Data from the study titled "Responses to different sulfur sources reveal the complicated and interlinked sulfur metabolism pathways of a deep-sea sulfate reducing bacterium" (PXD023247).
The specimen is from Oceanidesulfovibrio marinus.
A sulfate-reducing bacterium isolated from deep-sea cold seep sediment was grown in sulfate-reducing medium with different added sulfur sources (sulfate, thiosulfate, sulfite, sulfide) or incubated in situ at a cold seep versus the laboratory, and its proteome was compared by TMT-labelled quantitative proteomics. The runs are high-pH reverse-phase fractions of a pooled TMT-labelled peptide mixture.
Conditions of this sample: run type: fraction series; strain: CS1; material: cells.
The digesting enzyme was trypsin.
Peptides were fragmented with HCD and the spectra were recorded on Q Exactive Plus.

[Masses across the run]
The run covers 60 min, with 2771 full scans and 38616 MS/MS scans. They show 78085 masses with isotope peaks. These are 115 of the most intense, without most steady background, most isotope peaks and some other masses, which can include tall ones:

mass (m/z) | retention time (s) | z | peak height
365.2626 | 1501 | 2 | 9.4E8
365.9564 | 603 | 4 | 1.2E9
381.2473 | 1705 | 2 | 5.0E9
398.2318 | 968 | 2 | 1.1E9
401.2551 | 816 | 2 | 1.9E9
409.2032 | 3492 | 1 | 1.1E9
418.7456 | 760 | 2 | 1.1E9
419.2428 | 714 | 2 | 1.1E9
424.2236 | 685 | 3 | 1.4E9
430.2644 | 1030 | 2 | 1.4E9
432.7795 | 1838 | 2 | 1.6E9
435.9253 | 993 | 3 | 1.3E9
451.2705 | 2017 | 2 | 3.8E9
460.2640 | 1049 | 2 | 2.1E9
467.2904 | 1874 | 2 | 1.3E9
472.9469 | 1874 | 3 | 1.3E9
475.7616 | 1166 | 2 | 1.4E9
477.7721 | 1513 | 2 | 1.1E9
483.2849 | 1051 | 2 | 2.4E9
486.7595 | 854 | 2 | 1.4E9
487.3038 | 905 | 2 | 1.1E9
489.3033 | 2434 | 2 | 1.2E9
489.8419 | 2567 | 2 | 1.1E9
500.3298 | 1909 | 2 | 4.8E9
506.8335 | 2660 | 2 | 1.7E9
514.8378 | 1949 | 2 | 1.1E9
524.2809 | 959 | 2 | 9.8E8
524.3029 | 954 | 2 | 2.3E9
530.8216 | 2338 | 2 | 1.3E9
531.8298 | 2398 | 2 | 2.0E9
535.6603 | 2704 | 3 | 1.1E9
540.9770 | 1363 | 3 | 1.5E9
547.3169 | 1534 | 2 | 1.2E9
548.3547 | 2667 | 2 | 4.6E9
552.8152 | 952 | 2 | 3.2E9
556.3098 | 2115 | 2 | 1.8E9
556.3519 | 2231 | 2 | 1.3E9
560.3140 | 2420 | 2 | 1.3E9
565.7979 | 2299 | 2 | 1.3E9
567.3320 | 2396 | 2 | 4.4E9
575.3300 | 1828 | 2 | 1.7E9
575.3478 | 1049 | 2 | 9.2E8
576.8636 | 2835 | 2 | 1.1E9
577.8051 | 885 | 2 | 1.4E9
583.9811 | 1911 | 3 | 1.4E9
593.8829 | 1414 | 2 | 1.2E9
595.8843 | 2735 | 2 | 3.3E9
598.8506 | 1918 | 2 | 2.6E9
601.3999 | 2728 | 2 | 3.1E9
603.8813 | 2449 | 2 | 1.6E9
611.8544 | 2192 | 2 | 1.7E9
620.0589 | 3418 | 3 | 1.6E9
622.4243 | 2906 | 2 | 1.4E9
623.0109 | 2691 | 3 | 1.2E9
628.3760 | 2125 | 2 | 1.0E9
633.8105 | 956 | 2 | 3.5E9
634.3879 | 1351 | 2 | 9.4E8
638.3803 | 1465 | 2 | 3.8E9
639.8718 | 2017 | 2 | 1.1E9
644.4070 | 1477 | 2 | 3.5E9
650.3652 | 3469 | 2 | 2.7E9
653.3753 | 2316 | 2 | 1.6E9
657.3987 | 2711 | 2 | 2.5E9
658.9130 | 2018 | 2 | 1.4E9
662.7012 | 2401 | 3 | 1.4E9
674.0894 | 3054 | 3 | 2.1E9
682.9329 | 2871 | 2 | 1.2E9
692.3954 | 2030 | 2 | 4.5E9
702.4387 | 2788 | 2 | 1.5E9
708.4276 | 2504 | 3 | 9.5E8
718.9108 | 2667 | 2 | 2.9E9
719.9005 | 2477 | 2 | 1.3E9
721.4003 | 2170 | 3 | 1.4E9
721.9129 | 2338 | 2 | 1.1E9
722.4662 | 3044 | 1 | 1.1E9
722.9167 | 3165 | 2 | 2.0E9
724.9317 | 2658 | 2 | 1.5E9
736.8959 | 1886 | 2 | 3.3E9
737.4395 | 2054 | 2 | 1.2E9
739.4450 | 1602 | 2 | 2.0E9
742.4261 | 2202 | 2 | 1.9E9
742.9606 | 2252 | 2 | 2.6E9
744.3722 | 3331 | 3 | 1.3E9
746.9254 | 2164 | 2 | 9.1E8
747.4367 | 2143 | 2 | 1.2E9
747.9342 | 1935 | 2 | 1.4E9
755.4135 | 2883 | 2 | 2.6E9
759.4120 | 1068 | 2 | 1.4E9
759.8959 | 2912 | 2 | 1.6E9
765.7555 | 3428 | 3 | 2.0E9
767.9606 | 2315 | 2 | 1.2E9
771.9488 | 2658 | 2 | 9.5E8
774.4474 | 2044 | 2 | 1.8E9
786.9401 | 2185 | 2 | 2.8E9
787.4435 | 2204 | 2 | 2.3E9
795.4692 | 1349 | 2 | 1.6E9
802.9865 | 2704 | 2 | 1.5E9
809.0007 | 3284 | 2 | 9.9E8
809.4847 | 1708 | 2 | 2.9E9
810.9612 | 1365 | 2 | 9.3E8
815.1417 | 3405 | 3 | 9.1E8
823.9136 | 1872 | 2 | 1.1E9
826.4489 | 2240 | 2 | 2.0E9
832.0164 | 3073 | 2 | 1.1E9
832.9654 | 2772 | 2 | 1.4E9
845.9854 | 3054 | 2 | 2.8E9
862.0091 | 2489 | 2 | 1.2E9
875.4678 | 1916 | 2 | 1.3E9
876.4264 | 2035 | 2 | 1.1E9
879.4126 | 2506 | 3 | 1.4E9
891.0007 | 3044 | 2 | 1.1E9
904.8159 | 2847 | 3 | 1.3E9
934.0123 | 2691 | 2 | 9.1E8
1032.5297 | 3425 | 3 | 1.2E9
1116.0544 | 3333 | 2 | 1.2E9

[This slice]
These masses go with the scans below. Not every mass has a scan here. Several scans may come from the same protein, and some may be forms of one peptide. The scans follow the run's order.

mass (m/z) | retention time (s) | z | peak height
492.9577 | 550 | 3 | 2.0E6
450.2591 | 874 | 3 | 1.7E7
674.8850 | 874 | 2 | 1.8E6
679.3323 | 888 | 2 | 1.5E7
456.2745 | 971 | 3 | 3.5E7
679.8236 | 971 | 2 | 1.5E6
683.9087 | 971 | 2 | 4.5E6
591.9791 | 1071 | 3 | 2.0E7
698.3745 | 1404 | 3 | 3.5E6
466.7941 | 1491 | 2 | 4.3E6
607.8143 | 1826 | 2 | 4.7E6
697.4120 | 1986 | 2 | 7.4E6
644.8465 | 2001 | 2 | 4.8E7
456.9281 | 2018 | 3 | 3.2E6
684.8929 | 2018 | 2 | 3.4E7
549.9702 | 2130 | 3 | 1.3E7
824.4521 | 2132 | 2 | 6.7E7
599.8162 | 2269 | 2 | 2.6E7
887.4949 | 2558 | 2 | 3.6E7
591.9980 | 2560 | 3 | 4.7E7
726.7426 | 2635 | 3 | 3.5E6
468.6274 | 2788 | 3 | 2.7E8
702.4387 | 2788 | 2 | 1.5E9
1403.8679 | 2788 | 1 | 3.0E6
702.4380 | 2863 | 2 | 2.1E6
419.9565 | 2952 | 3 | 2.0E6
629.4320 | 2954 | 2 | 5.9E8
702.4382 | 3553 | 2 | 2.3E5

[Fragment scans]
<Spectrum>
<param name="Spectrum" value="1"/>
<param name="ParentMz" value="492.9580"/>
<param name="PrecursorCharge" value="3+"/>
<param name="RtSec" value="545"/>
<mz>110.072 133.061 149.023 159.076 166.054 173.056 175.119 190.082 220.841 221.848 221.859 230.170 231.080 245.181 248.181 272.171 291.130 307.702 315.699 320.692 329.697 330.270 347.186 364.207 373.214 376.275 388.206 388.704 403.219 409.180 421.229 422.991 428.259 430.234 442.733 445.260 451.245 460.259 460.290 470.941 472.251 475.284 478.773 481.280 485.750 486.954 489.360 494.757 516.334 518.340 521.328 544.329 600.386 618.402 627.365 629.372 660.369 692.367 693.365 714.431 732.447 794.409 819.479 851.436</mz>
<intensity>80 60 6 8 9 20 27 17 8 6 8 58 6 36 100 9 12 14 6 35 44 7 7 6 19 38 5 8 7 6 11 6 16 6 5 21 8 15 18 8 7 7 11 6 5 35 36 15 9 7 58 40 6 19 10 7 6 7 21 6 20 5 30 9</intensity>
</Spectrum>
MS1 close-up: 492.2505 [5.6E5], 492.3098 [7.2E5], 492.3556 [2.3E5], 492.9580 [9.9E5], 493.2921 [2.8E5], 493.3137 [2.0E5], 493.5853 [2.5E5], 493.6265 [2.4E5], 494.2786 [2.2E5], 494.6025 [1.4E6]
Fragment matches: 110.072 = imm(H); 521.328 = b2; 230.170 = tag ion; 329.697 = b3++; 376.275 = y1; 245.181 = y2++; 489.360 = y2; 486.954 = precursor-H2O+++; 320.692 = b3-H2O++; 819.479 = y5; 732.447 = y4; 618.402 = y3; 373.214 = b4++; 494.757 = b6++; 421.229 = b5-H2O++; 478.773 = y6++; 330.270 = a1; 430.234 = b5++; 364.207 = b4-H2O++; 600.386 = y3-H2O; 714.431 = y4-H2O; 485.750 = b6-H2O++
Candidates, best first:
#1 K(+229.16)YHSNELK(+229.16) 0.55
#2 (+229.16)-KYHSNELK(+229.16) 0.30
Source protein: DNA-binding protein (DQK91_06515, A0A6P1ZJR2)

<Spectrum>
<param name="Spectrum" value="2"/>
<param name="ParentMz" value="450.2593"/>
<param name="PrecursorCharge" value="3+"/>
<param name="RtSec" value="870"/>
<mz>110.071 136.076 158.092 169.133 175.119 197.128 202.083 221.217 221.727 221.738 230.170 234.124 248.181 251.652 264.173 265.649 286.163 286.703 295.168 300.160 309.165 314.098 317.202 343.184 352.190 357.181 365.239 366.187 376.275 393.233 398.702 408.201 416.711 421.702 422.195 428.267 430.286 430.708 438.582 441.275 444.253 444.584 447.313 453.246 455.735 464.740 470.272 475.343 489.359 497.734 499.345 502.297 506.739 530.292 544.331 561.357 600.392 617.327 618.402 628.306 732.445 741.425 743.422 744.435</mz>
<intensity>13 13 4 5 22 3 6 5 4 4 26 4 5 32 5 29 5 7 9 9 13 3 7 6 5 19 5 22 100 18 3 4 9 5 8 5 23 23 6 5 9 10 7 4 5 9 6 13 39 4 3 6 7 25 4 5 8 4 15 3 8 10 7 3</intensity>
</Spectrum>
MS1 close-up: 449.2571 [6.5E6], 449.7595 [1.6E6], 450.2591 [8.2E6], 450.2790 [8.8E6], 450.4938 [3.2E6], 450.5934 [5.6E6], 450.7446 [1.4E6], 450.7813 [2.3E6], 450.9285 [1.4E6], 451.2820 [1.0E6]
Fragment matches: 376.275 = y1; 489.359 = y2; 265.649 = b2++; 230.170 = tag ion; 530.292 = b2; 430.708 = b5++; 366.187 = b4++; 357.181 = b4-H2O++; 393.233 = b1; 618.402 = y3; 110.071 = imm(H); 136.076 = imm(Y); 309.165 = b3++; 444.584 = precursor-NH3+++; 444.253 = precursor-H2O+++; 300.160 = b3-H2O++; 600.392 = y3-H2O; 732.445 = y4; 422.195 = b5-NH3++; 202.083 = int. SN; 502.297 = a2; 365.239 = a1; 421.702 = b5-H2O++; 617.327 = b3
Candidates, best first:
#1 (+229.16)-YHSNELK(+229.16) 0.99
Source protein: DNA-binding protein (DQK91_06515, A0A6P1ZJR2)

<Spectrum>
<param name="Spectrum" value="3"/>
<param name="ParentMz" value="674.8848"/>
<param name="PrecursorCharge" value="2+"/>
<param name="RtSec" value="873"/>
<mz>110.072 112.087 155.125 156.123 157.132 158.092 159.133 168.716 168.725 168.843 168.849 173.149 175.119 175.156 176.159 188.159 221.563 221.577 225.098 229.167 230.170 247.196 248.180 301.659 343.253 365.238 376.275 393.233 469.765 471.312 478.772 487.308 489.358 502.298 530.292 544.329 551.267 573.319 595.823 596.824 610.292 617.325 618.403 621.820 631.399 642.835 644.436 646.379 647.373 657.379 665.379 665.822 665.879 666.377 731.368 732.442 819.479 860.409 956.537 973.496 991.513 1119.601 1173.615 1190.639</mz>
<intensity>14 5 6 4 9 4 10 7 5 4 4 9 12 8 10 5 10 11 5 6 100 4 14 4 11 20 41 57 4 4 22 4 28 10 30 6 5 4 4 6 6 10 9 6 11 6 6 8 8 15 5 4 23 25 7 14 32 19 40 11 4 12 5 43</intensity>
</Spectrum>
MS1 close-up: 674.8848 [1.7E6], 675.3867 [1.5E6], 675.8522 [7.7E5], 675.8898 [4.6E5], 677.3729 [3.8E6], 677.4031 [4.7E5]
The same neutral mass as scan 2, at another charge and at about the same time. Recurring here: scan 2's b1, b2, b3, y1, y2, y3 and y4.
Fragment matches: 230.170 = tag ion; 393.233 = b1; 376.275 = y1; 956.537 = y6; 819.479 = y5; 530.292 = b2; 489.358 = y2; 666.377 = precursor-NH3++; 665.879 = precursor-H2O++; 478.772 = y6++; 365.238 = a1; 860.409 = b5; 732.442 = y4; 110.072 = imm(H); 973.496 = b6; 502.298 = a2; 617.325 = b3; 618.403 = y3; 731.368 = b4; 225.098 = int. HS; 469.765 = y6-H2O++
Candidates, best first:
#1 (+229.16)-YHSNELK(+229.16) 0.99
Source protein: DNA-binding protein (DQK91_06515, A0A6P1ZJR2)

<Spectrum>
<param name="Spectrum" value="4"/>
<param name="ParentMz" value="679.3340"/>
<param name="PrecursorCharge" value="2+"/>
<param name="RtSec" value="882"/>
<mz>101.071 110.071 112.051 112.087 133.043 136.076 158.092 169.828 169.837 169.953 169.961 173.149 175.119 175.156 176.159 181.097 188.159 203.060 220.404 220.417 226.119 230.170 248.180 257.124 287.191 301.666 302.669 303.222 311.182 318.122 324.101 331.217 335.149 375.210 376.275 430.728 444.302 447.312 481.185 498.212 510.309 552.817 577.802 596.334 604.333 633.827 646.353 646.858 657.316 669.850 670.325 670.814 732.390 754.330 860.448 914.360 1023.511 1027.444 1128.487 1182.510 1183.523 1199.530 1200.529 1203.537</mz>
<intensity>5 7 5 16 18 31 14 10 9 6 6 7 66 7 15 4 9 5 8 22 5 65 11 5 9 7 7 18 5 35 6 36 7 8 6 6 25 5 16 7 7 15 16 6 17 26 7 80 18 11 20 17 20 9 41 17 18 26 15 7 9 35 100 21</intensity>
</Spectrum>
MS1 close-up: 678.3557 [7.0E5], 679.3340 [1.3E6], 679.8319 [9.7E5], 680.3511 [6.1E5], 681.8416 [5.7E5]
Fragment matches: 175.119 = y1; 230.170 = tag ion; 860.448 = b5; 331.217 = b1; 318.122 = y2-NH3; 136.076 = imm(Y); 1027.444 = y7; 444.302 = b2; 670.325 = precursor-H2O++; 732.390 = b4; 1023.511 = b6; 303.222 = a1; 133.043 = imm(C(cam)); 914.360 = y6; 670.814 = precursor-NH3++; 604.333 = b3; 112.087 = imm(R-NH3); 481.185 = y3-NH3; 158.092 = y1-NH3; 754.330 = y5; 335.149 = y2; 498.212 = y3; 324.101 = int. YC(+57.02); 101.071 = imm(Q); 257.124 = int. QQ
Candidates, best first:
#1 (+229.16)-TIC(+57.02)QQYC(+57.02)R 0.99
Source protein: Uncharacterized protein (DQK91_09260, A0A6P1ZHJ4)

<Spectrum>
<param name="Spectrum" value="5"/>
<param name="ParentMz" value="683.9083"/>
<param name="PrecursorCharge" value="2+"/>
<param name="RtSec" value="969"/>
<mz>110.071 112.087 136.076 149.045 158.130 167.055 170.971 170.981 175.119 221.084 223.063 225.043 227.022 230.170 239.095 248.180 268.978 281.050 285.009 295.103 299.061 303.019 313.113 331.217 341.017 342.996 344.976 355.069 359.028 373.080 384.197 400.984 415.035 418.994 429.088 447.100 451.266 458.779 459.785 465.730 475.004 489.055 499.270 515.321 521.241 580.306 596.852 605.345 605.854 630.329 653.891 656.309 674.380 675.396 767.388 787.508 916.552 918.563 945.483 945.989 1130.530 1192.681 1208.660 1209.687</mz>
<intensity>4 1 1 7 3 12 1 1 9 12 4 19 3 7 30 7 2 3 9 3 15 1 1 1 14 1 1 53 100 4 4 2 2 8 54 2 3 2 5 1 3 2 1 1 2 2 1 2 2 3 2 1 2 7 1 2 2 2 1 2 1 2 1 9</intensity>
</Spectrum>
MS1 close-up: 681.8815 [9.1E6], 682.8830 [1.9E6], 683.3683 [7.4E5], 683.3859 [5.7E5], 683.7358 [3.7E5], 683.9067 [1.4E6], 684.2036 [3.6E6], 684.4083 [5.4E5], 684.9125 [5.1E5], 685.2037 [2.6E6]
Fragment matches: 175.119 = y1; 675.396 = precursor-NH3++; 230.170 = tag ion; 451.266 = y3; 787.508 = b3; 580.306 = y4; 916.552 = b4; 458.779 = b4++; 596.852 = b6++; 136.076 = imm(Y); 515.321 = b5++; 112.087 = imm(R-NH3)
Candidates, best first:
#1 (+229.16)-K(+229.16)AEEIYR 0.90
Source protein: Phage portal protein (E8L03_00360, A0ABX6NCI9)

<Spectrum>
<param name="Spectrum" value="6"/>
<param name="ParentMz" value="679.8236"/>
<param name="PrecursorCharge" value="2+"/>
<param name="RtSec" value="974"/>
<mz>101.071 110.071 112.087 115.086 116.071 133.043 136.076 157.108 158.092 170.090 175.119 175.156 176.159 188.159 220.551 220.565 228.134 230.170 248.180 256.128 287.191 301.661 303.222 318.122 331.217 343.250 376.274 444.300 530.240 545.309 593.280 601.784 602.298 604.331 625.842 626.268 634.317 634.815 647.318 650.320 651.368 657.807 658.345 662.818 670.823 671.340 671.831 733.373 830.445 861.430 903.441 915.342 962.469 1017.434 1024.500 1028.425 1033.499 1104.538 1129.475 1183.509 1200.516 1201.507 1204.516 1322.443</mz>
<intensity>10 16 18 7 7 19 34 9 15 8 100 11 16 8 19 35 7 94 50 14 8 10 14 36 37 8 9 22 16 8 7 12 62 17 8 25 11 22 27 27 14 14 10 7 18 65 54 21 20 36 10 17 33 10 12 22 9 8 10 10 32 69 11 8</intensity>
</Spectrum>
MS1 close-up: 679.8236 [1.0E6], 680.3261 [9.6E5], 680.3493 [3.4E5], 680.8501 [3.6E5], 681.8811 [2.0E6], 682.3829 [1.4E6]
Against scan 4, this peptide measures about 0.98 Da heavier. The peaks in common include that scan's b1, b2, b3 and y1. Shifted by that mass: scan 4's b4 to 733.373, b5 to 861.430, b6 to 1024.500, y6 to 915.342, y7 to 1028.425.
Fragment matches: 175.119 = y1; 230.170 = tag ion; 331.217 = b1; 861.430 = b5; 318.122 = y2-NH3; 136.076 = imm(Y); 626.268 = y4; 1028.425 = y7; 444.300 = b2; 733.373 = b4; 133.043 = imm(C(cam)); 112.087 = imm(R-NH3); 604.331 = b3; 915.342 = y6; 158.092 = y1-NH3; 303.222 = a1; 1024.500 = b6; 101.071 = imm(Q); 157.108 = y1-H2O
Candidates, best first:
#1 (+229.16)-TIC(+57.02)Q(+0.98)QYC(+57.02)R 0.99
Source protein: Uncharacterized protein (DQK91_09260, A0A6P1ZHJ4)

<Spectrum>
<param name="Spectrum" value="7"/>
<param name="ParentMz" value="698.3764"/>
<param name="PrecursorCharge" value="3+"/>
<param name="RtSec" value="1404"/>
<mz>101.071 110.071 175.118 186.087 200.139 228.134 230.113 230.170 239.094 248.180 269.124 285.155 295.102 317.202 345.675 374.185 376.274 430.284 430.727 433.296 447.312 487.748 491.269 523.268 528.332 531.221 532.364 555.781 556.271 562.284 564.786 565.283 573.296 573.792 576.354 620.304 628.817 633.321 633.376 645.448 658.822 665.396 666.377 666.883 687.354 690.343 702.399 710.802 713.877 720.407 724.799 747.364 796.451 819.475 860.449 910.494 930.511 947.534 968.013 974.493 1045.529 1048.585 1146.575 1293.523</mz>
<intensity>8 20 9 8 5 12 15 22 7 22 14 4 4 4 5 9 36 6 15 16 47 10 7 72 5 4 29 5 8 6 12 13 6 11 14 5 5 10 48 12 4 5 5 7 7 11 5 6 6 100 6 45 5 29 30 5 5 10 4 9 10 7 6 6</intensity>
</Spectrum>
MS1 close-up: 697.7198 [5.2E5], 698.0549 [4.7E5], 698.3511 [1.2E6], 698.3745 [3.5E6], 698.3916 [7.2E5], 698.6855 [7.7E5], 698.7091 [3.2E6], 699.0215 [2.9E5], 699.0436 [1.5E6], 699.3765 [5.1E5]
Fragment matches: 720.407 = y5; 633.376 = y4; 447.312 = y2; 747.364 = b6; 376.274 = y1; 860.449 = b7; 819.475 = y6; 230.170 = tag ion; 230.113 = int. TQ; 576.354 = y3; 228.134 = int. LN; 690.343 = b5; 947.534 = y7; 633.321 = b4; 1045.529 = b9; 974.493 = b8; 186.087 = int. AN; 101.071 = imm(Q); 1048.585 = y8; 430.284 = y2-NH3; 562.284 = b3; 1146.575 = b10; 200.139 = int. LN-CO; 910.494 = b8-CH4SO; 930.511 = y7-NH3; 796.451 = b7-CH4SO; 285.155 = int. GLN
Candidates, best first:
#1 (+229.16)-M(+15.99)ANAGGLNATQVSGEAK(+229.16) 0.99
Source protein: Phage portal protein (E8L03_00360, A0ABX6NCI9)

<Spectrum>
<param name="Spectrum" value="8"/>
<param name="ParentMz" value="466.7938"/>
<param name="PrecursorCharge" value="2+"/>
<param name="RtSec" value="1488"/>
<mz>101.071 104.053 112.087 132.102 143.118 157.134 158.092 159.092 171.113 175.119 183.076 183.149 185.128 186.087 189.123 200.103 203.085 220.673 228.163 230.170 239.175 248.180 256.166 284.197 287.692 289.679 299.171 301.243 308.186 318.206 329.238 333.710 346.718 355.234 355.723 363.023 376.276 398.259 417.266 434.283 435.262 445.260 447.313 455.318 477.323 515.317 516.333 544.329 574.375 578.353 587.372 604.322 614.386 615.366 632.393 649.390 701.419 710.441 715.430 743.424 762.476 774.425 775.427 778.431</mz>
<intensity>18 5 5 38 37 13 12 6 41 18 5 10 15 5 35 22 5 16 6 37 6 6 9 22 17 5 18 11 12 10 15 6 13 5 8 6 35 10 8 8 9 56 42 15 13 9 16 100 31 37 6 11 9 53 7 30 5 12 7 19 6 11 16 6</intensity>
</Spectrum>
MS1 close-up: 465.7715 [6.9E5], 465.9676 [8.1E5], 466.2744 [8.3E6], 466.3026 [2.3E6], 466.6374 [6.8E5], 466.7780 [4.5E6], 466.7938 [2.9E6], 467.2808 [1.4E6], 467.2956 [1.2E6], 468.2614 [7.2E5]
Fragment matches: 447.313 = y2; 171.113 = b2; 230.170 = tag ion; 143.118 = a2; 578.353 = y3; 376.276 = y1; 649.390 = y4; 284.197 = b3; 256.166 = int. ALA; 762.476 = y5; 104.053 = imm(M); 355.234 = b4
Candidates, best first:
#1 VALAMAK(+229.16) 0.99
Source protein: Response regulator (DQK91_20155, A0A6P1ZEZ2)

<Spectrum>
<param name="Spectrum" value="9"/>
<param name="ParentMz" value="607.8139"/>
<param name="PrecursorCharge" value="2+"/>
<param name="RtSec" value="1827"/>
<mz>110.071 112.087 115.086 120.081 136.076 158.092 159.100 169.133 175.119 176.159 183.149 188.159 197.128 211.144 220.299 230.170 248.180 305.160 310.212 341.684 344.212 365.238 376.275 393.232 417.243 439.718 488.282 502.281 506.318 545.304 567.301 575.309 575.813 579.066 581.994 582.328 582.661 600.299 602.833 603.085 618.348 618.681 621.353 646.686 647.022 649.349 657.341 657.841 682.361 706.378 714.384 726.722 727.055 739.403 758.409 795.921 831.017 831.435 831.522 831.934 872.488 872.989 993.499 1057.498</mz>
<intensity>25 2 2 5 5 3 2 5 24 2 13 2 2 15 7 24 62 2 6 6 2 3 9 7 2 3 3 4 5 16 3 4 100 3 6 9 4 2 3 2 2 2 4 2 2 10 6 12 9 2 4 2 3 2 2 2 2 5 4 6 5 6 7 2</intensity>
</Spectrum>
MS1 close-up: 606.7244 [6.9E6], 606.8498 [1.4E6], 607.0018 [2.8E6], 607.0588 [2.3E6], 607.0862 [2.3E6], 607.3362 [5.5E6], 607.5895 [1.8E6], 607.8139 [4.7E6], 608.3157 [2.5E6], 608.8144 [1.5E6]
Fragment matches: 575.813 = precursor-CH4SO++; 175.119 = y1; 230.170 = tag ion; 649.349 = b4; 120.081 = imm(F); 502.281 = b3; 621.353 = a4; 158.092 = y1-NH3; 305.160 = y2-NH3; 344.212 = b1; 112.087 = imm(R-NH3)
Candidates, best first:
#1 (+229.16)-NSAFPM(+15.99)FR 0.90
Source protein: Phage portal protein (E8L03_00360, A0ABX6NCI9)

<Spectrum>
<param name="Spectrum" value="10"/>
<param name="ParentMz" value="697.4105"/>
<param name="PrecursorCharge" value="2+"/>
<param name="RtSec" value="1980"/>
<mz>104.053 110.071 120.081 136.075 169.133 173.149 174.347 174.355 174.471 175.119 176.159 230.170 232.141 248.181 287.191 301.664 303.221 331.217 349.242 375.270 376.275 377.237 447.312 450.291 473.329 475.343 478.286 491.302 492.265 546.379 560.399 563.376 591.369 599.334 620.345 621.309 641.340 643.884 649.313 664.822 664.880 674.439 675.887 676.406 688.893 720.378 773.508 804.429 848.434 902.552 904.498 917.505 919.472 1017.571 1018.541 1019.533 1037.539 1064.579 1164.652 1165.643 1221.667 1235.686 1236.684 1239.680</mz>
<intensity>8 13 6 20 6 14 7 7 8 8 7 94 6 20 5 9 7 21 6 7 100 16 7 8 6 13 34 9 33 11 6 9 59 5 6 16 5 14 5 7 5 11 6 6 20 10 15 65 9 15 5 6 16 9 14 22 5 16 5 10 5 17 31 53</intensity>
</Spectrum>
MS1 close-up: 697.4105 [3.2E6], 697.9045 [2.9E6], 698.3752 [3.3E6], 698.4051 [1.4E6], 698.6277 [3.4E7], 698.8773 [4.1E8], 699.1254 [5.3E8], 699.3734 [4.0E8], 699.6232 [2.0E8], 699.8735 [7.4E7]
Fragment matches: 376.275 = y1; 230.170 = tag ion; 492.265 = b2; 688.893 = precursor-NH3++; 377.237 = b1; 621.309 = b3; 919.472 = b6; 773.508 = y5; 902.552 = y6; 1018.541 = b7; 475.343 = y2; 546.379 = y3; 674.439 = y4; 720.378 = b4; 848.434 = b5; 1017.571 = y7; 349.242 = a1; 120.081 = imm(F)
Candidates, best first:
#1 (+229.16)-FDEVQAVK(+229.16) 0.99
Source protein: ABC transporter ATP-binding protein (DQK91_07955, A0A6P1ZH68)

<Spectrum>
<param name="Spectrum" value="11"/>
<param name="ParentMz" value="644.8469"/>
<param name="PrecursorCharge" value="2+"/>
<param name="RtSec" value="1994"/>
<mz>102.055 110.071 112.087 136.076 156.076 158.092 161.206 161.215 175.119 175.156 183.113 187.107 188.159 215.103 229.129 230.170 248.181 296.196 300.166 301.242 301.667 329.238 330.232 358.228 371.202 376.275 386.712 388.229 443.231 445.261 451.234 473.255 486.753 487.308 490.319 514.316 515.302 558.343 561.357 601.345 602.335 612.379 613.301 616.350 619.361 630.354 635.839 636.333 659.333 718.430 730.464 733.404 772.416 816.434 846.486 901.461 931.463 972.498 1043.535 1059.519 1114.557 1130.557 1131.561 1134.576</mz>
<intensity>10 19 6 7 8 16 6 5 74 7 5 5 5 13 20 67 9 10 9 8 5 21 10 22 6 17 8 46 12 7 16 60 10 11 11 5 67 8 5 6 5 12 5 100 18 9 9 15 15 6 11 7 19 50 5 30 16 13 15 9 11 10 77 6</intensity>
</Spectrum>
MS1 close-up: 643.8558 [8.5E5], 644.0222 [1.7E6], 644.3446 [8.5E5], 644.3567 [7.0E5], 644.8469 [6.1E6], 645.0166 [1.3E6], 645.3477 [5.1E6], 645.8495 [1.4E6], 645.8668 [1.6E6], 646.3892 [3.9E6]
Fragment matches: 175.119 = y1; 230.170 = tag ion; 473.255 = b2; 816.434 = y7; 388.229 = y4; 901.461 = b5; 358.228 = b1; 229.129 = y2-NH3; 772.416 = b4; 158.092 = y1-NH3; 931.463 = y8; 636.333 = precursor-NH3++; 1043.535 = b7; 659.333 = b3; 972.498 = b6; 102.055 = imm(E); 330.232 = a1; 635.839 = precursor-H2O++; 300.166 = y3-NH3; 630.354 = y6; 445.261 = a2; 112.087 = imm(R-NH3); 371.202 = y4-NH3
Candidates, best first:
#1 (+229.16)-QDWLEAAAR 0.99
Source protein: Phage portal protein (E8L03_00360, A0ABX6NCI9)

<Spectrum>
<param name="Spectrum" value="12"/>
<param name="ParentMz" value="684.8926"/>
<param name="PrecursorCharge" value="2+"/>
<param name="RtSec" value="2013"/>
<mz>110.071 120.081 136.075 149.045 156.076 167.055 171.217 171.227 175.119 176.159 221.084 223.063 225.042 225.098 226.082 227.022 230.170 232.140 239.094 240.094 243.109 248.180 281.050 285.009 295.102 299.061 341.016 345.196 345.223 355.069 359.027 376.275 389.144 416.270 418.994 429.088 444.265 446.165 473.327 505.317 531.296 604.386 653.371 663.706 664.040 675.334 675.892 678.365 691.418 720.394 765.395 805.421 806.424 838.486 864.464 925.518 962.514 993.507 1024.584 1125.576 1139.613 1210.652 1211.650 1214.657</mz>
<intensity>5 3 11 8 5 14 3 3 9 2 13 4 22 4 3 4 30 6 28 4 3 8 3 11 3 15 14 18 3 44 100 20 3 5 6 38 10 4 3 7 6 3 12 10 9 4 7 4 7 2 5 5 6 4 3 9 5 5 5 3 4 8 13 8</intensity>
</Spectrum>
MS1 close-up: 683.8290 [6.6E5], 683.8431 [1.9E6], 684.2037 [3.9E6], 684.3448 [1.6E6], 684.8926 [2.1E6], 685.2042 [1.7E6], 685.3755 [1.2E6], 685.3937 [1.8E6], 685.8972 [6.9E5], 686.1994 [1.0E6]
Fragment matches: 230.170 = tag ion; 376.275 = y1; 345.196 = b1; 444.265 = b2; 925.518 = y6; 675.892 = precursor-H2O++; 505.317 = y2; 691.418 = y4; 531.296 = b3; 993.507 = b7; 1024.584 = y7; 416.270 = a2; 765.395 = b5; 678.365 = b4; 838.486 = y5; 604.386 = y3; 120.081 = imm(F); 864.464 = b6
Candidates, best first:
#1 (+229.16)-DVSFSVEK(+229.16) 0.99
Source protein: Cell division ATP-binding protein FtsE (DQK91_04035, A0A6P1ZNH4)

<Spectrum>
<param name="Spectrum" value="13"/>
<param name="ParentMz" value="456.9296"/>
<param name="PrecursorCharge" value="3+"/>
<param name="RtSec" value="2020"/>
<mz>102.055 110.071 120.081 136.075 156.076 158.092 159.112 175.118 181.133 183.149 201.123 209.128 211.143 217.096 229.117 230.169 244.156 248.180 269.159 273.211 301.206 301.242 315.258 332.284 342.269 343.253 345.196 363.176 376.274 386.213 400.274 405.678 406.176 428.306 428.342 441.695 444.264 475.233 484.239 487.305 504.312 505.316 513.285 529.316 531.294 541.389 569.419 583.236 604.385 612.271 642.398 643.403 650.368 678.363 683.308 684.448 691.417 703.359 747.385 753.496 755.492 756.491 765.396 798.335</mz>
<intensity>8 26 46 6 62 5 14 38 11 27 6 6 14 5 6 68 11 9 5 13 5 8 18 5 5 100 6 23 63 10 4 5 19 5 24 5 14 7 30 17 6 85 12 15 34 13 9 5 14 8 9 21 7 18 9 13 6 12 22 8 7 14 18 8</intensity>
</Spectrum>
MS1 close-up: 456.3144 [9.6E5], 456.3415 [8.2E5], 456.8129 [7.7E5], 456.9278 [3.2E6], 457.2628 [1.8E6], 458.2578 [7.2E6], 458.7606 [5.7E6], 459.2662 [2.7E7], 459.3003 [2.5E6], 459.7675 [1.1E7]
Same neutral mass as scan 12, in a different charge state and at about the same time. The peaks in common include scan 12's b2, b3, b4, b5, y1, y2, y3 and y4.
Fragment matches: 505.316 = y2; 230.169 = tag ion; 376.274 = y1; 120.081 = imm(F); 531.294 = b3; 747.385 = b5-H2O; 765.396 = b5; 678.363 = b4; 487.305 = y2-H2O; 604.385 = y3; 444.264 = b2; 513.285 = b3-H2O; 244.156 = y2-H2O++; 102.055 = imm(E); 650.368 = a4; 691.417 = y4; 345.196 = b1
Candidates, best first:
#1 (+229.16)-DVSFSVEK(+229.16) 0.99
Source protein: Cell division ATP-binding protein FtsE (DQK91_04035, A0A6P1ZNH4)

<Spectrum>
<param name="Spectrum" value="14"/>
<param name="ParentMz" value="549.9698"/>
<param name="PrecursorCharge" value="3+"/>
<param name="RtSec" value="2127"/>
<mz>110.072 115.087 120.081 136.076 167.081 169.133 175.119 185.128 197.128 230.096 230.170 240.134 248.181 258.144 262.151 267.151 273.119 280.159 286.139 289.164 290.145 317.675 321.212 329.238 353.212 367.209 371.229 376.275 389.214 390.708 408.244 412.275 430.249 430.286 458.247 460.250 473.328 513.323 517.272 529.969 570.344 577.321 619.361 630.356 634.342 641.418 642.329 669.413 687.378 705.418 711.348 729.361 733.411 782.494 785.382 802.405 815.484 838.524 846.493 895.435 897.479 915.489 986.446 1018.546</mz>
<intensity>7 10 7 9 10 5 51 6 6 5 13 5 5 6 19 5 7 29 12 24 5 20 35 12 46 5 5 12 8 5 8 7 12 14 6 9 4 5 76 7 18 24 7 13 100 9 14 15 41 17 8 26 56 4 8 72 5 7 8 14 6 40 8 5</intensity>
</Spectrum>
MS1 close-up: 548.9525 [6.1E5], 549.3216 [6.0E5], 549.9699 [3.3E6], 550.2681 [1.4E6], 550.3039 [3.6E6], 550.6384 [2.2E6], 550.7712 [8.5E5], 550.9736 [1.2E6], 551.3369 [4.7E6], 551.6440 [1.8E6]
Fragment matches: 634.342 = b4; 517.272 = y5; 802.405 = y8; 733.411 = b5; 175.119 = y1; 687.378 = y7; 915.489 = y9; 577.321 = b3; 570.344 = b4-CH4SO; 705.418 = a5; 669.413 = b5-CH4SO; 430.286 = b2; 230.170 = tag ion; 630.356 = y6; 329.238 = b1; 286.139 = int. LN(+0.98)G; 460.250 = y4; 846.493 = b6; 389.214 = y3; 785.382 = y8-NH3; 412.275 = b2-H2O; 273.119 = y2-NH3; 897.479 = y9-H2O; 458.247 = y9++; 1018.546 = b8; 290.145 = y2; 513.323 = b3-CH4SO; 782.494 = b6-CH4SO
Candidates, best first:
#1 (+229.16)-VTM(+15.99)GVLN(+0.98)GIGAVDR 0.99
Source protein: DNA-binding protein (DQK91_06515, A0A6P1ZJR2)

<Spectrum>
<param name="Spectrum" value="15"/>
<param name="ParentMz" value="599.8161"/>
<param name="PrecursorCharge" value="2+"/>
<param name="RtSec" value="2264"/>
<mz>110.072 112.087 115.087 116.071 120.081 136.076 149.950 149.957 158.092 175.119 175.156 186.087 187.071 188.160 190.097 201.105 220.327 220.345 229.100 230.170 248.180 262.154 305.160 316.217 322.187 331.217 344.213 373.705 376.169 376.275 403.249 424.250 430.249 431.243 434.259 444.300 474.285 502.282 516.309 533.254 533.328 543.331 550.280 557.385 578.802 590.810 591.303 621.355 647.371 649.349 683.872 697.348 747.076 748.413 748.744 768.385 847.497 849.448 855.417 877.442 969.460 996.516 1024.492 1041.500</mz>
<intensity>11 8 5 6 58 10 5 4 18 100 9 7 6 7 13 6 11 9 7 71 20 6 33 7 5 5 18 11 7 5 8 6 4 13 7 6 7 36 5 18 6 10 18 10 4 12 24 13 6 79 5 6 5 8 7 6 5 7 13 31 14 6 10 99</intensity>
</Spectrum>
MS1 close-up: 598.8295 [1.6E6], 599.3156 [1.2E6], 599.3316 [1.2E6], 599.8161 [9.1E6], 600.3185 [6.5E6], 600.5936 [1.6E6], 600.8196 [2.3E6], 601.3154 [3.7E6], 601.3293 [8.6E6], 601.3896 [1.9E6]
Compared with scan 9, the neutral mass is about 16.00 Da lighter. Shared peaks include scan 9's b1, b3, b4 and y1.
Fragment matches: 175.119 = y1; 649.349 = b4; 230.170 = tag ion; 120.081 = imm(F); 502.282 = b3; 305.160 = y2-NH3; 877.442 = b6; 591.303 = precursor-NH3++; 344.213 = b1; 533.254 = y4-NH3; 550.280 = y4; 158.092 = y1-NH3; 855.417 = y7; 621.355 = a4; 431.243 = b2; 590.810 = precursor-H2O++; 112.087 = imm(R-NH3); 403.249 = a2; 849.448 = a6; 229.100 = int. PM; 316.217 = a1; 474.285 = a3; 376.169 = int. FPM; 768.385 = y6; 697.348 = y5; 201.105 = int. PM-CO; 322.187 = y2
Candidates, best first:
#1 (+229.16)-NSAFPMFR 0.99
Source protein: Phage portal protein (E8L03_00360, A0ABX6NCI9)

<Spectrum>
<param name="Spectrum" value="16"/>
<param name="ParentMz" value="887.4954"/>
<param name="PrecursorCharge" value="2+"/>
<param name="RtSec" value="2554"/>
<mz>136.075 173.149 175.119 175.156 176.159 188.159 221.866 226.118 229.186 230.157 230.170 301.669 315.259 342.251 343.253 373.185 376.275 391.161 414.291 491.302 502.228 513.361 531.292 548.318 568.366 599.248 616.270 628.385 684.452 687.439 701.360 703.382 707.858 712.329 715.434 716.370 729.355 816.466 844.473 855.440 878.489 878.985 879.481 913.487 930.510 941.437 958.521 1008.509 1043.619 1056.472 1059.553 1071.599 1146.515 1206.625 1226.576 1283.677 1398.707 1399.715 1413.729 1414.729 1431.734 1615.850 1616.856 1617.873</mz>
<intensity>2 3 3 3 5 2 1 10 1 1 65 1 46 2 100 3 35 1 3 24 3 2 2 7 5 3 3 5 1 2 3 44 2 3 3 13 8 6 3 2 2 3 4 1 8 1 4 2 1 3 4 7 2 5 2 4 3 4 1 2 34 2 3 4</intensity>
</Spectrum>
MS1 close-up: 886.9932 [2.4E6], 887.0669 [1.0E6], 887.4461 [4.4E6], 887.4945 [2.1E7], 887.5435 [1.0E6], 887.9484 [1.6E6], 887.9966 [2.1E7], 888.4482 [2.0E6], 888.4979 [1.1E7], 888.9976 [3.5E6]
Fragment matches: 343.253 = b1; 230.170 = tag ion; 315.259 = a1; 703.382 = y4; 376.275 = y1; 1431.734 = y10; 491.302 = y2; 716.370 = y10++; 226.118 = int. PQ; 930.510 = y6; 729.355 = int. PQFENL; 1071.599 = b7; 816.466 = y5; 1206.625 = y8; 568.366 = b3; 958.521 = b6; 1283.677 = b9; 879.481 = precursor-NH3++ isotope; 1059.553 = y7; 1399.715 = b10 isotope; 1398.707 = b10; 844.473 = b5; 878.985 = precursor-NH3++; 616.270 = int. PQFEN; 502.228 = int. PQFE; 715.434 = b4; 373.185 = int. PQF; 1414.729 = y10-H2O isotope; 878.489 = precursor-H2O++; 687.439 = a4; 707.858 = y10-NH3++; 391.161 = int. FEN; 1413.729 = y10-H2O; 913.487 = y6-NH3
Candidates, best first:
#1 (+229.16)-IPQFENLPDDK(+229.16) 0.99
Source protein: Cyclic nucleotide-binding domain-containing protein (E8L03_01095, A0ABX6NDD5)

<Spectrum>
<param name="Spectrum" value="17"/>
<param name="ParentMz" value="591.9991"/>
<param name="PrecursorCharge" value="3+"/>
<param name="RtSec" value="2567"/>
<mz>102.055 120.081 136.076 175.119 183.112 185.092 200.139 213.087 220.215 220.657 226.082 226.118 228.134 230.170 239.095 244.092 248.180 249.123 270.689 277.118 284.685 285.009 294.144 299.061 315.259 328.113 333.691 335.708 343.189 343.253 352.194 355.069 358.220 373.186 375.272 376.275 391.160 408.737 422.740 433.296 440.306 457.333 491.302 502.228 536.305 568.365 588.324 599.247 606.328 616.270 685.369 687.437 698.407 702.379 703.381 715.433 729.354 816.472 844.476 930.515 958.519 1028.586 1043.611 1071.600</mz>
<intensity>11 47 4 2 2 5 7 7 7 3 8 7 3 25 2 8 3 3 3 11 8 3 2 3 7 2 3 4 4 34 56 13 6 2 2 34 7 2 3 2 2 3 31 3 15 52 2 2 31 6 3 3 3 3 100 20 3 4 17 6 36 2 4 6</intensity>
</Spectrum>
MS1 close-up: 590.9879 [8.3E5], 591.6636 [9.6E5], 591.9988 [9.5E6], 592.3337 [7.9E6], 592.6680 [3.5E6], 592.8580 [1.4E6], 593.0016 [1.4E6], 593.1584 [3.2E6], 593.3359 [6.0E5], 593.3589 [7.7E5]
The same neutral mass as scan 16, at another charge and at about the same time. The peaks in common include scan 16's b5, b6, b7, y1, y2, y4, y5 and y6.
Fragment matches: 703.381 = y4; 352.194 = y4++; 568.365 = b3; 120.081 = imm(F); 958.519 = b6; 343.253 = b1; 376.275 = y1; 491.302 = y2; 606.328 = y3; 230.170 = tag ion; 715.433 = b4; 844.476 = b5; 277.118 = int. FE; 102.055 = imm(E); 226.082 = int. EN-H2O; 244.092 = int. EN; 213.087 = int. PD; 200.139 = int. NL-CO; 391.160 = int. FEN; 315.259 = a1; 226.118 = int. PQ; 1071.600 = b7; 616.270 = int. PQFEN; 930.515 = y6; 185.092 = int. PD-CO; 816.472 = y5; 343.189 = y4-H2O++; 1043.611 = a7; 228.134 = int. NL; 687.437 = a4; 502.228 = int. PQFE; 685.369 = y4-H2O; 249.123 = int. FE-CO; 729.354 = int. PQFENL; 698.407 = b4-NH3; 440.306 = b2; 408.737 = y5++; 373.186 = int. PQF; 588.324 = y3-H2O; 328.113 = int. PDD
Candidates, best first:
#1 (+229.16)-IPQFENLPDDK(+229.16) 0.99
Source protein: Cyclic nucleotide-binding domain-containing protein (E8L03_01095, A0ABX6NDD5)

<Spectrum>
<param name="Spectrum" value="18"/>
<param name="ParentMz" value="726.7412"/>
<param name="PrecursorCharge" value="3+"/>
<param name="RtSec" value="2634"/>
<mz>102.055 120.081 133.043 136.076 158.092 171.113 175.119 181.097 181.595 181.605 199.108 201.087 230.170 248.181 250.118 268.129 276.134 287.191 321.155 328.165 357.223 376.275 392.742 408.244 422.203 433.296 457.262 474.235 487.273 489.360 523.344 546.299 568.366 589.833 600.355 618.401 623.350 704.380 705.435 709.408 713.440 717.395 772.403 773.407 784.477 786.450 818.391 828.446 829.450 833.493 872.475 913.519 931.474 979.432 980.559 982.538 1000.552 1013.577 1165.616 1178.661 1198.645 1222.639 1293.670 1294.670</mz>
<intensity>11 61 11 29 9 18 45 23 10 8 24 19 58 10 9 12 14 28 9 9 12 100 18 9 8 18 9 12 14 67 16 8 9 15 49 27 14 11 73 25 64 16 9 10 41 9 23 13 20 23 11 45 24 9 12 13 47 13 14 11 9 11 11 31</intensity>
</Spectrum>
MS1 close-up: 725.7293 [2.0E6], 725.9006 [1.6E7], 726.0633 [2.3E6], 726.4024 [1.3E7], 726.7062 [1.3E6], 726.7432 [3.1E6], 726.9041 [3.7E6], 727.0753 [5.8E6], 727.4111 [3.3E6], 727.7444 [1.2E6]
Fragment matches: 376.275 = y1; 705.435 = y4; 489.360 = y2; 713.440 = b5; 120.081 = imm(F); 230.170 = tag ion; 600.355 = b4; 1000.552 = b8; 913.519 = b7; 784.477 = b6; 287.191 = b1; 618.401 = y3; 199.108 = int. PT; 833.493 = y5; 181.097 = int. PT-H2O; 201.087 = int. AE; 171.113 = int. PT-CO; 589.833 = y8++; 276.134 = int. FQ; 487.273 = b3; 982.538 = b8-H2O; 980.559 = y6; 474.235 = int. PTFQ; 102.055 = imm(E); 1178.661 = y8; 408.244 = y5-H2O++; 1198.645 = b10
Candidates, best first:
#1 (+229.16)-GAELIAESPTFQSEIK(+229.16) 0.99
Source protein: Phage portal protein (E8L03_00360, A0ABX6NCI9)

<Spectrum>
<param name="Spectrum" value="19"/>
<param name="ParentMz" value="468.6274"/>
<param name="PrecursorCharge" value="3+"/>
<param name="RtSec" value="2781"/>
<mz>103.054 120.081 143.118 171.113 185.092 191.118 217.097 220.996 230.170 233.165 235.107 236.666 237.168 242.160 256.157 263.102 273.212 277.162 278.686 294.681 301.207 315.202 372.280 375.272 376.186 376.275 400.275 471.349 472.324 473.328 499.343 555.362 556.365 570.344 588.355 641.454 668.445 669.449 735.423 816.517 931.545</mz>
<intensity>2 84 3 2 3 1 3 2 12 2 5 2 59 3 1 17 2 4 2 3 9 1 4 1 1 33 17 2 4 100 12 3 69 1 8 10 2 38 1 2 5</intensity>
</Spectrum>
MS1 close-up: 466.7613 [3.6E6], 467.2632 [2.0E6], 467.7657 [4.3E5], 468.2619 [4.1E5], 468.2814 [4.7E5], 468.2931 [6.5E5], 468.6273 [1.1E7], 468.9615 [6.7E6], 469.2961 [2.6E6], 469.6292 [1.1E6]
Fragment matches: 473.328 = y2; 120.081 = imm(F); 556.365 = b4; 237.168 = y2++; 669.449 = b5; 376.275 = y1; 263.102 = int. FD; 400.275 = b2; 499.343 = b3; 230.170 = tag ion; 641.454 = a5; 301.207 = b1; 588.355 = y3; 931.545 = b7; 235.107 = int. FD-CO; 372.280 = a2; 143.118 = int. GL-CO; 294.681 = y3++; 816.517 = b6; 273.212 = a1; 171.113 = int. GL; 471.349 = a3; 735.423 = y4; 376.186 = int. LFD; 570.344 = y3-H2O
Candidates, best first:
#1 (+229.16)-AVVGLFDPK(+229.16) 0.99
Source protein: DNA-binding protein (DQK91_06515, A0A6P1ZJR2)

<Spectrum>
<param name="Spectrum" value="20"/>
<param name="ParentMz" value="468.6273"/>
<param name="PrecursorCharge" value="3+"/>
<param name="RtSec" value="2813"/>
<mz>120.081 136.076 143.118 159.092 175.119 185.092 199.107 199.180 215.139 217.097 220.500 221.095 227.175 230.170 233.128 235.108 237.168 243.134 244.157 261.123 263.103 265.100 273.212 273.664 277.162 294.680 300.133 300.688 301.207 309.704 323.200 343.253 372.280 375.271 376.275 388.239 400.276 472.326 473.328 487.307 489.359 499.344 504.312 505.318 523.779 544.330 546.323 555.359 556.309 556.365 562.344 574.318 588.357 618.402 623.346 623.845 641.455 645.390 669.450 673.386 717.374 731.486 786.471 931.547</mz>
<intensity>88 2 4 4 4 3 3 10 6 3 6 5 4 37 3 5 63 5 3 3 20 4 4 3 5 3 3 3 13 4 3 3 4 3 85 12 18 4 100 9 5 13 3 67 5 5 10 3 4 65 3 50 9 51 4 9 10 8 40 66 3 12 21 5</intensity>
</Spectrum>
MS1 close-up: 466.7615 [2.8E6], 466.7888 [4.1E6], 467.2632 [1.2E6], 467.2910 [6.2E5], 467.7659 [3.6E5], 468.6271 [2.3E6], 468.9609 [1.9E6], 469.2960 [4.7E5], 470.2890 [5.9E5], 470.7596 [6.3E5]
Same precursor as scan 19. Recurring here: that scan's b4, b5, b7, y1, y2, y2++, y3 and y3++.
Fragment matches: 473.328 = y2; 120.081 = imm(F); 376.275 = y1; 556.365 = b4; 237.168 = y2++; 669.450 = b5; 230.170 = tag ion; 263.103 = int. FD; 400.276 = b2; 499.344 = b3; 301.207 = b1; 641.455 = a5; 588.357 = y3; 931.547 = b7; 235.108 = int. FD-CO; 273.212 = a1; 372.280 = a2; 294.680 = y3++
Candidates, best first:
#1 (+229.16)-AVVGLFDPK(+229.16) 0.98
Source protein: DNA-binding protein (DQK91_06515, A0A6P1ZJR2)
Another precursor seems to contribute: (+229.16)-ASWVILEK(+229.16), charge 3, m/z 468.63; its peaks: 388.239 = b2; 505.318 = y2; 574.318 = b3; 618.402 = y3; 673.386 = b4; 731.486 = y4; 786.471 = b5

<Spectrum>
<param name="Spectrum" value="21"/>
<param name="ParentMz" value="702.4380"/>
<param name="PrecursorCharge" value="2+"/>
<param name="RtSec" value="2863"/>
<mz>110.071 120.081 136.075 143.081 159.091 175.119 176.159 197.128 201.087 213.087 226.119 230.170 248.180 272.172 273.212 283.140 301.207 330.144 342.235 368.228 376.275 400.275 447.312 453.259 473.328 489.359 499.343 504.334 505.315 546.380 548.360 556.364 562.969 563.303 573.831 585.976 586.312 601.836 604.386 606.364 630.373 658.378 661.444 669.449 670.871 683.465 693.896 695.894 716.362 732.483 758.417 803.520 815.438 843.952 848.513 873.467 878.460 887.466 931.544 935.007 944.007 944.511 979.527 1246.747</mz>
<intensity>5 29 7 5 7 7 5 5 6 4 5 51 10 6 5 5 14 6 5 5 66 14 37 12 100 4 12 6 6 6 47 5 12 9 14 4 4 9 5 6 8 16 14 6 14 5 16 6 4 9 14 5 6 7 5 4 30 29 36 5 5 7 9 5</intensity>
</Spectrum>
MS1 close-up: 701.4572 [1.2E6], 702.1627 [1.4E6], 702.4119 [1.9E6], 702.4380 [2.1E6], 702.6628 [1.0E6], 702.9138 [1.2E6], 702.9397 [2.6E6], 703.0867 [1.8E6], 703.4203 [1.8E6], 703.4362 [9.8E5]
The same neutral mass as scan 19, at another charge. Shared peaks include that scan's b1, b2, b3, b4, b5, b7, y1 and y2.
Fragment matches: 473.328 = y2; 376.275 = y1; 230.170 = tag ion; 931.544 = b7; 120.081 = imm(F); 301.207 = b1; 400.275 = b2; 499.343 = b3; 669.449 = b5; 556.364 = b4; 273.212 = a1; 848.513 = y5
Candidates, best first:
#1 (+229.16)-AVVGLFDPK(+229.16) 0.99
Source protein: DNA-binding protein (DQK91_06515, A0A6P1ZJR2)

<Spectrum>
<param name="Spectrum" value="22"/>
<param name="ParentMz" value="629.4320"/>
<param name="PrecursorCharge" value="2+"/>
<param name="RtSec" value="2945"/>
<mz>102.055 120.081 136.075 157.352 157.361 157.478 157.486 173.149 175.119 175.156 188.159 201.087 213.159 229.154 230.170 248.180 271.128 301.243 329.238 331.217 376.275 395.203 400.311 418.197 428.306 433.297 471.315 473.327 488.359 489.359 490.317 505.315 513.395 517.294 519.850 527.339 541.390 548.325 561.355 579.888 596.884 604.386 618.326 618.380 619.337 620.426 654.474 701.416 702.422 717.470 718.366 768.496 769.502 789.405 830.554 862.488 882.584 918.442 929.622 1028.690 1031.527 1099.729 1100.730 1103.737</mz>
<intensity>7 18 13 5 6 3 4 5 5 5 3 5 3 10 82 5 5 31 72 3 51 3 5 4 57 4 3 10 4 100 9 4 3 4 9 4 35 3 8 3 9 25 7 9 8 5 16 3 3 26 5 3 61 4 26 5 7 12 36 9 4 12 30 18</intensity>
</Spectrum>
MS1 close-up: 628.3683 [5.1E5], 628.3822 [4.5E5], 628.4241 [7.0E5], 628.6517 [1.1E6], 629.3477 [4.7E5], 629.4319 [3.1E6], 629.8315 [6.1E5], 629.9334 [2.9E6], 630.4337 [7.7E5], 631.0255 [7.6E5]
Fragment matches: 489.359 = y2; 230.170 = tag ion; 329.238 = b1; 769.502 = b5; 428.306 = b2; 376.275 = y1; 929.622 = y6; 541.390 = b3; 301.243 = a1; 717.470 = y4; 830.554 = y5; 604.386 = y3; 654.474 = b4; 882.584 = b6; 620.426 = precursor-H2O++; 400.311 = a2; 513.395 = a3; 213.159 = int. VI
Candidates, best first:
#1 (+229.16)-VVILDIK(+229.16) 0.99
Source protein: Response regulator (DQK91_20155, A0A6P1ZEZ2)

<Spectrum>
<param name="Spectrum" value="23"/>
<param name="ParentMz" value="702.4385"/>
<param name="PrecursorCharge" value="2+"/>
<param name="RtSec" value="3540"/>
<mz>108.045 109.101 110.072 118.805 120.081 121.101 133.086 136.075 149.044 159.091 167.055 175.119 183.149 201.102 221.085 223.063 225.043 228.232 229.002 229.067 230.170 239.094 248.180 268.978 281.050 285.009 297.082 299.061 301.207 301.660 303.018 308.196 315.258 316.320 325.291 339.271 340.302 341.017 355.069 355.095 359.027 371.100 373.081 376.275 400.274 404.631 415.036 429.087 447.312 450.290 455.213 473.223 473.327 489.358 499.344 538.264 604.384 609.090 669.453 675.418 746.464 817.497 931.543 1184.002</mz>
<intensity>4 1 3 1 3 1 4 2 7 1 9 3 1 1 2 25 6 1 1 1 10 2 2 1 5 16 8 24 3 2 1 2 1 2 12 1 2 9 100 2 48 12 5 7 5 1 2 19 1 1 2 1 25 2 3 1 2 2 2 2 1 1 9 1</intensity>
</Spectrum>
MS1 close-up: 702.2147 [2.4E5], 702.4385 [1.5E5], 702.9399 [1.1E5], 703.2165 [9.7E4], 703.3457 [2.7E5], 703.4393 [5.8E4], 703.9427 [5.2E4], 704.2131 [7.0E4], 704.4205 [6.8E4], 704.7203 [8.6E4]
The same precursor as scan 21, but 11 min later. Recurring here: that scan's b1, b2, b3, b5, b7, y1 and y2.
Fragment matches: 473.327 = y2; 230.170 = tag ion; 931.543 = b7; 376.275 = y1; 400.274 = b2; 120.081 = imm(F); 301.207 = b1; 499.344 = b3; 669.453 = b5
Candidates, best first:
#1 (+229.16)-AVVGLFDPK(+229.16) 0.90
Source protein: DNA-binding protein (DQK91_06515, A0A6P1ZJR2)

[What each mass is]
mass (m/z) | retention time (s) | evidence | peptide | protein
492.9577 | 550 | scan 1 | K(+229.16)YHSNELK(+229.16) (site uncertain) | DNA-binding protein (A0A6P1ZJR2)
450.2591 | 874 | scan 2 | (+229.16)-YHSNELK(+229.16) | DNA-binding protein (A0A6P1ZJR2)
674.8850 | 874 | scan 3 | (+229.16)-YHSNELK(+229.16) | DNA-binding protein (A0A6P1ZJR2)
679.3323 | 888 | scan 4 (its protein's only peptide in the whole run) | (+229.16)-TIC(+57.02)QQYC(+57.02)R | Uncharacterized protein (A0A6P1ZHJ4) (rests on one peptide)
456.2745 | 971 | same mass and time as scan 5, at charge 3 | (+229.16)-K(+229.16)AEEIYR | Phage portal protein (A0ABX6NCI9)
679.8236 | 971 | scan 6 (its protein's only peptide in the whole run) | (+229.16)-TIC(+57.02)Q(+0.98)QYC(+57.02)R | Uncharacterized protein (A0A6P1ZHJ4) (rests on one peptide)
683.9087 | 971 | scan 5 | (+229.16)-K(+229.16)AEEIYR | Phage portal protein (A0ABX6NCI9)
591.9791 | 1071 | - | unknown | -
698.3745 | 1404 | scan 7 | (+229.16)-M(+15.99)ANAGGLNATQVSGEAK(+229.16) | Phage portal protein (A0ABX6NCI9)
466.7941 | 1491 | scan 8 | VALAMAK(+229.16) | Response regulator (A0A6P1ZEZ2)
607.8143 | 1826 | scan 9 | (+229.16)-NSAFPM(+15.99)FR | Phage portal protein (A0ABX6NCI9)
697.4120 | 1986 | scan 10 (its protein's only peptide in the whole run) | (+229.16)-FDEVQAVK(+229.16) | ABC transporter ATP-binding protein (A0A6P1ZH68) (rests on one peptide)
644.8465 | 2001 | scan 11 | (+229.16)-QDWLEAAAR | Phage portal protein (A0ABX6NCI9)
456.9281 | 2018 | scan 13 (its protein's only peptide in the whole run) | (+229.16)-DVSFSVEK(+229.16) | Cell division ATP-binding protein FtsE (A0A6P1ZNH4) (rests on one peptide)
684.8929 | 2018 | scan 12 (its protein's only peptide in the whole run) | (+229.16)-DVSFSVEK(+229.16) | Cell division ATP-binding protein FtsE (A0A6P1ZNH4) (rests on one peptide)
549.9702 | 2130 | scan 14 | (+229.16)-VTM(+15.99)GVLN(+0.98)GIGAVDR | DNA-binding protein (A0A6P1ZJR2)
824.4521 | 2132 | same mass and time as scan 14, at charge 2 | (+229.16)-VTM(+15.99)GVLN(+0.98)GIGAVDR | DNA-binding protein (A0A6P1ZJR2)
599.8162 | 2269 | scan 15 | (+229.16)-NSAFPMFR | Phage portal protein (A0ABX6NCI9)
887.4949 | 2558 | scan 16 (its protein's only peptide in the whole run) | (+229.16)-IPQFENLPDDK(+229.16) | Cyclic nucleotide-binding domain-containing protein (A0ABX6NDD5) (rests on one peptide)
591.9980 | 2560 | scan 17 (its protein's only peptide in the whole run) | (+229.16)-IPQFENLPDDK(+229.16) | Cyclic nucleotide-binding domain-containing protein (A0ABX6NDD5) (rests on one peptide)
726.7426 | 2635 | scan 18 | (+229.16)-GAELIAESPTFQSEIK(+229.16) | Phage portal protein (A0ABX6NCI9)
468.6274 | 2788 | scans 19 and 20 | (+229.16)-AVVGLFDPK(+229.16) | DNA-binding protein (A0A6P1ZJR2)
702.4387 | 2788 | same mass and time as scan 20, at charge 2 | (+229.16)-AVVGLFDPK(+229.16) | DNA-binding protein (A0A6P1ZJR2)
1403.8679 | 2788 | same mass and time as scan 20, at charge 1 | (+229.16)-AVVGLFDPK(+229.16) | DNA-binding protein (A0A6P1ZJR2)
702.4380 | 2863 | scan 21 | (+229.16)-AVVGLFDPK(+229.16) | DNA-binding protein (A0A6P1ZJR2)
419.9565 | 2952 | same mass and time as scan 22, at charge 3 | (+229.16)-VVILDIK(+229.16) | Response regulator (A0A6P1ZEZ2)
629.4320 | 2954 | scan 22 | (+229.16)-VVILDIK(+229.16) | Response regulator (A0A6P1ZEZ2)
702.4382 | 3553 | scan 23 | (+229.16)-AVVGLFDPK(+229.16) | DNA-binding protein (A0A6P1ZJR2)

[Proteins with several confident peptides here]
- Scans 1, 2, 3, 14, 19, 20, 21 and 23: 4 peptides of DNA-binding protein (DQK91_06515, A0A6P1ZJR2). These scans cover residues 33-55 and 58-65 of its 139 residues.
- Scans 5, 7, 9, 11, 15 and 18: 5 peptides of Phage portal protein (E8L03_00360, A0ABX6NCI9). These scans cover residues 265-272, 306-314, 327-350 and 420-435 of its 462 residues.
- Scans 8 and 22: 2 peptides of Response regulator (DQK91_20155, A0A6P1ZEZ2). These scans cover residues 51-57 and 115-121 of its 125 residues.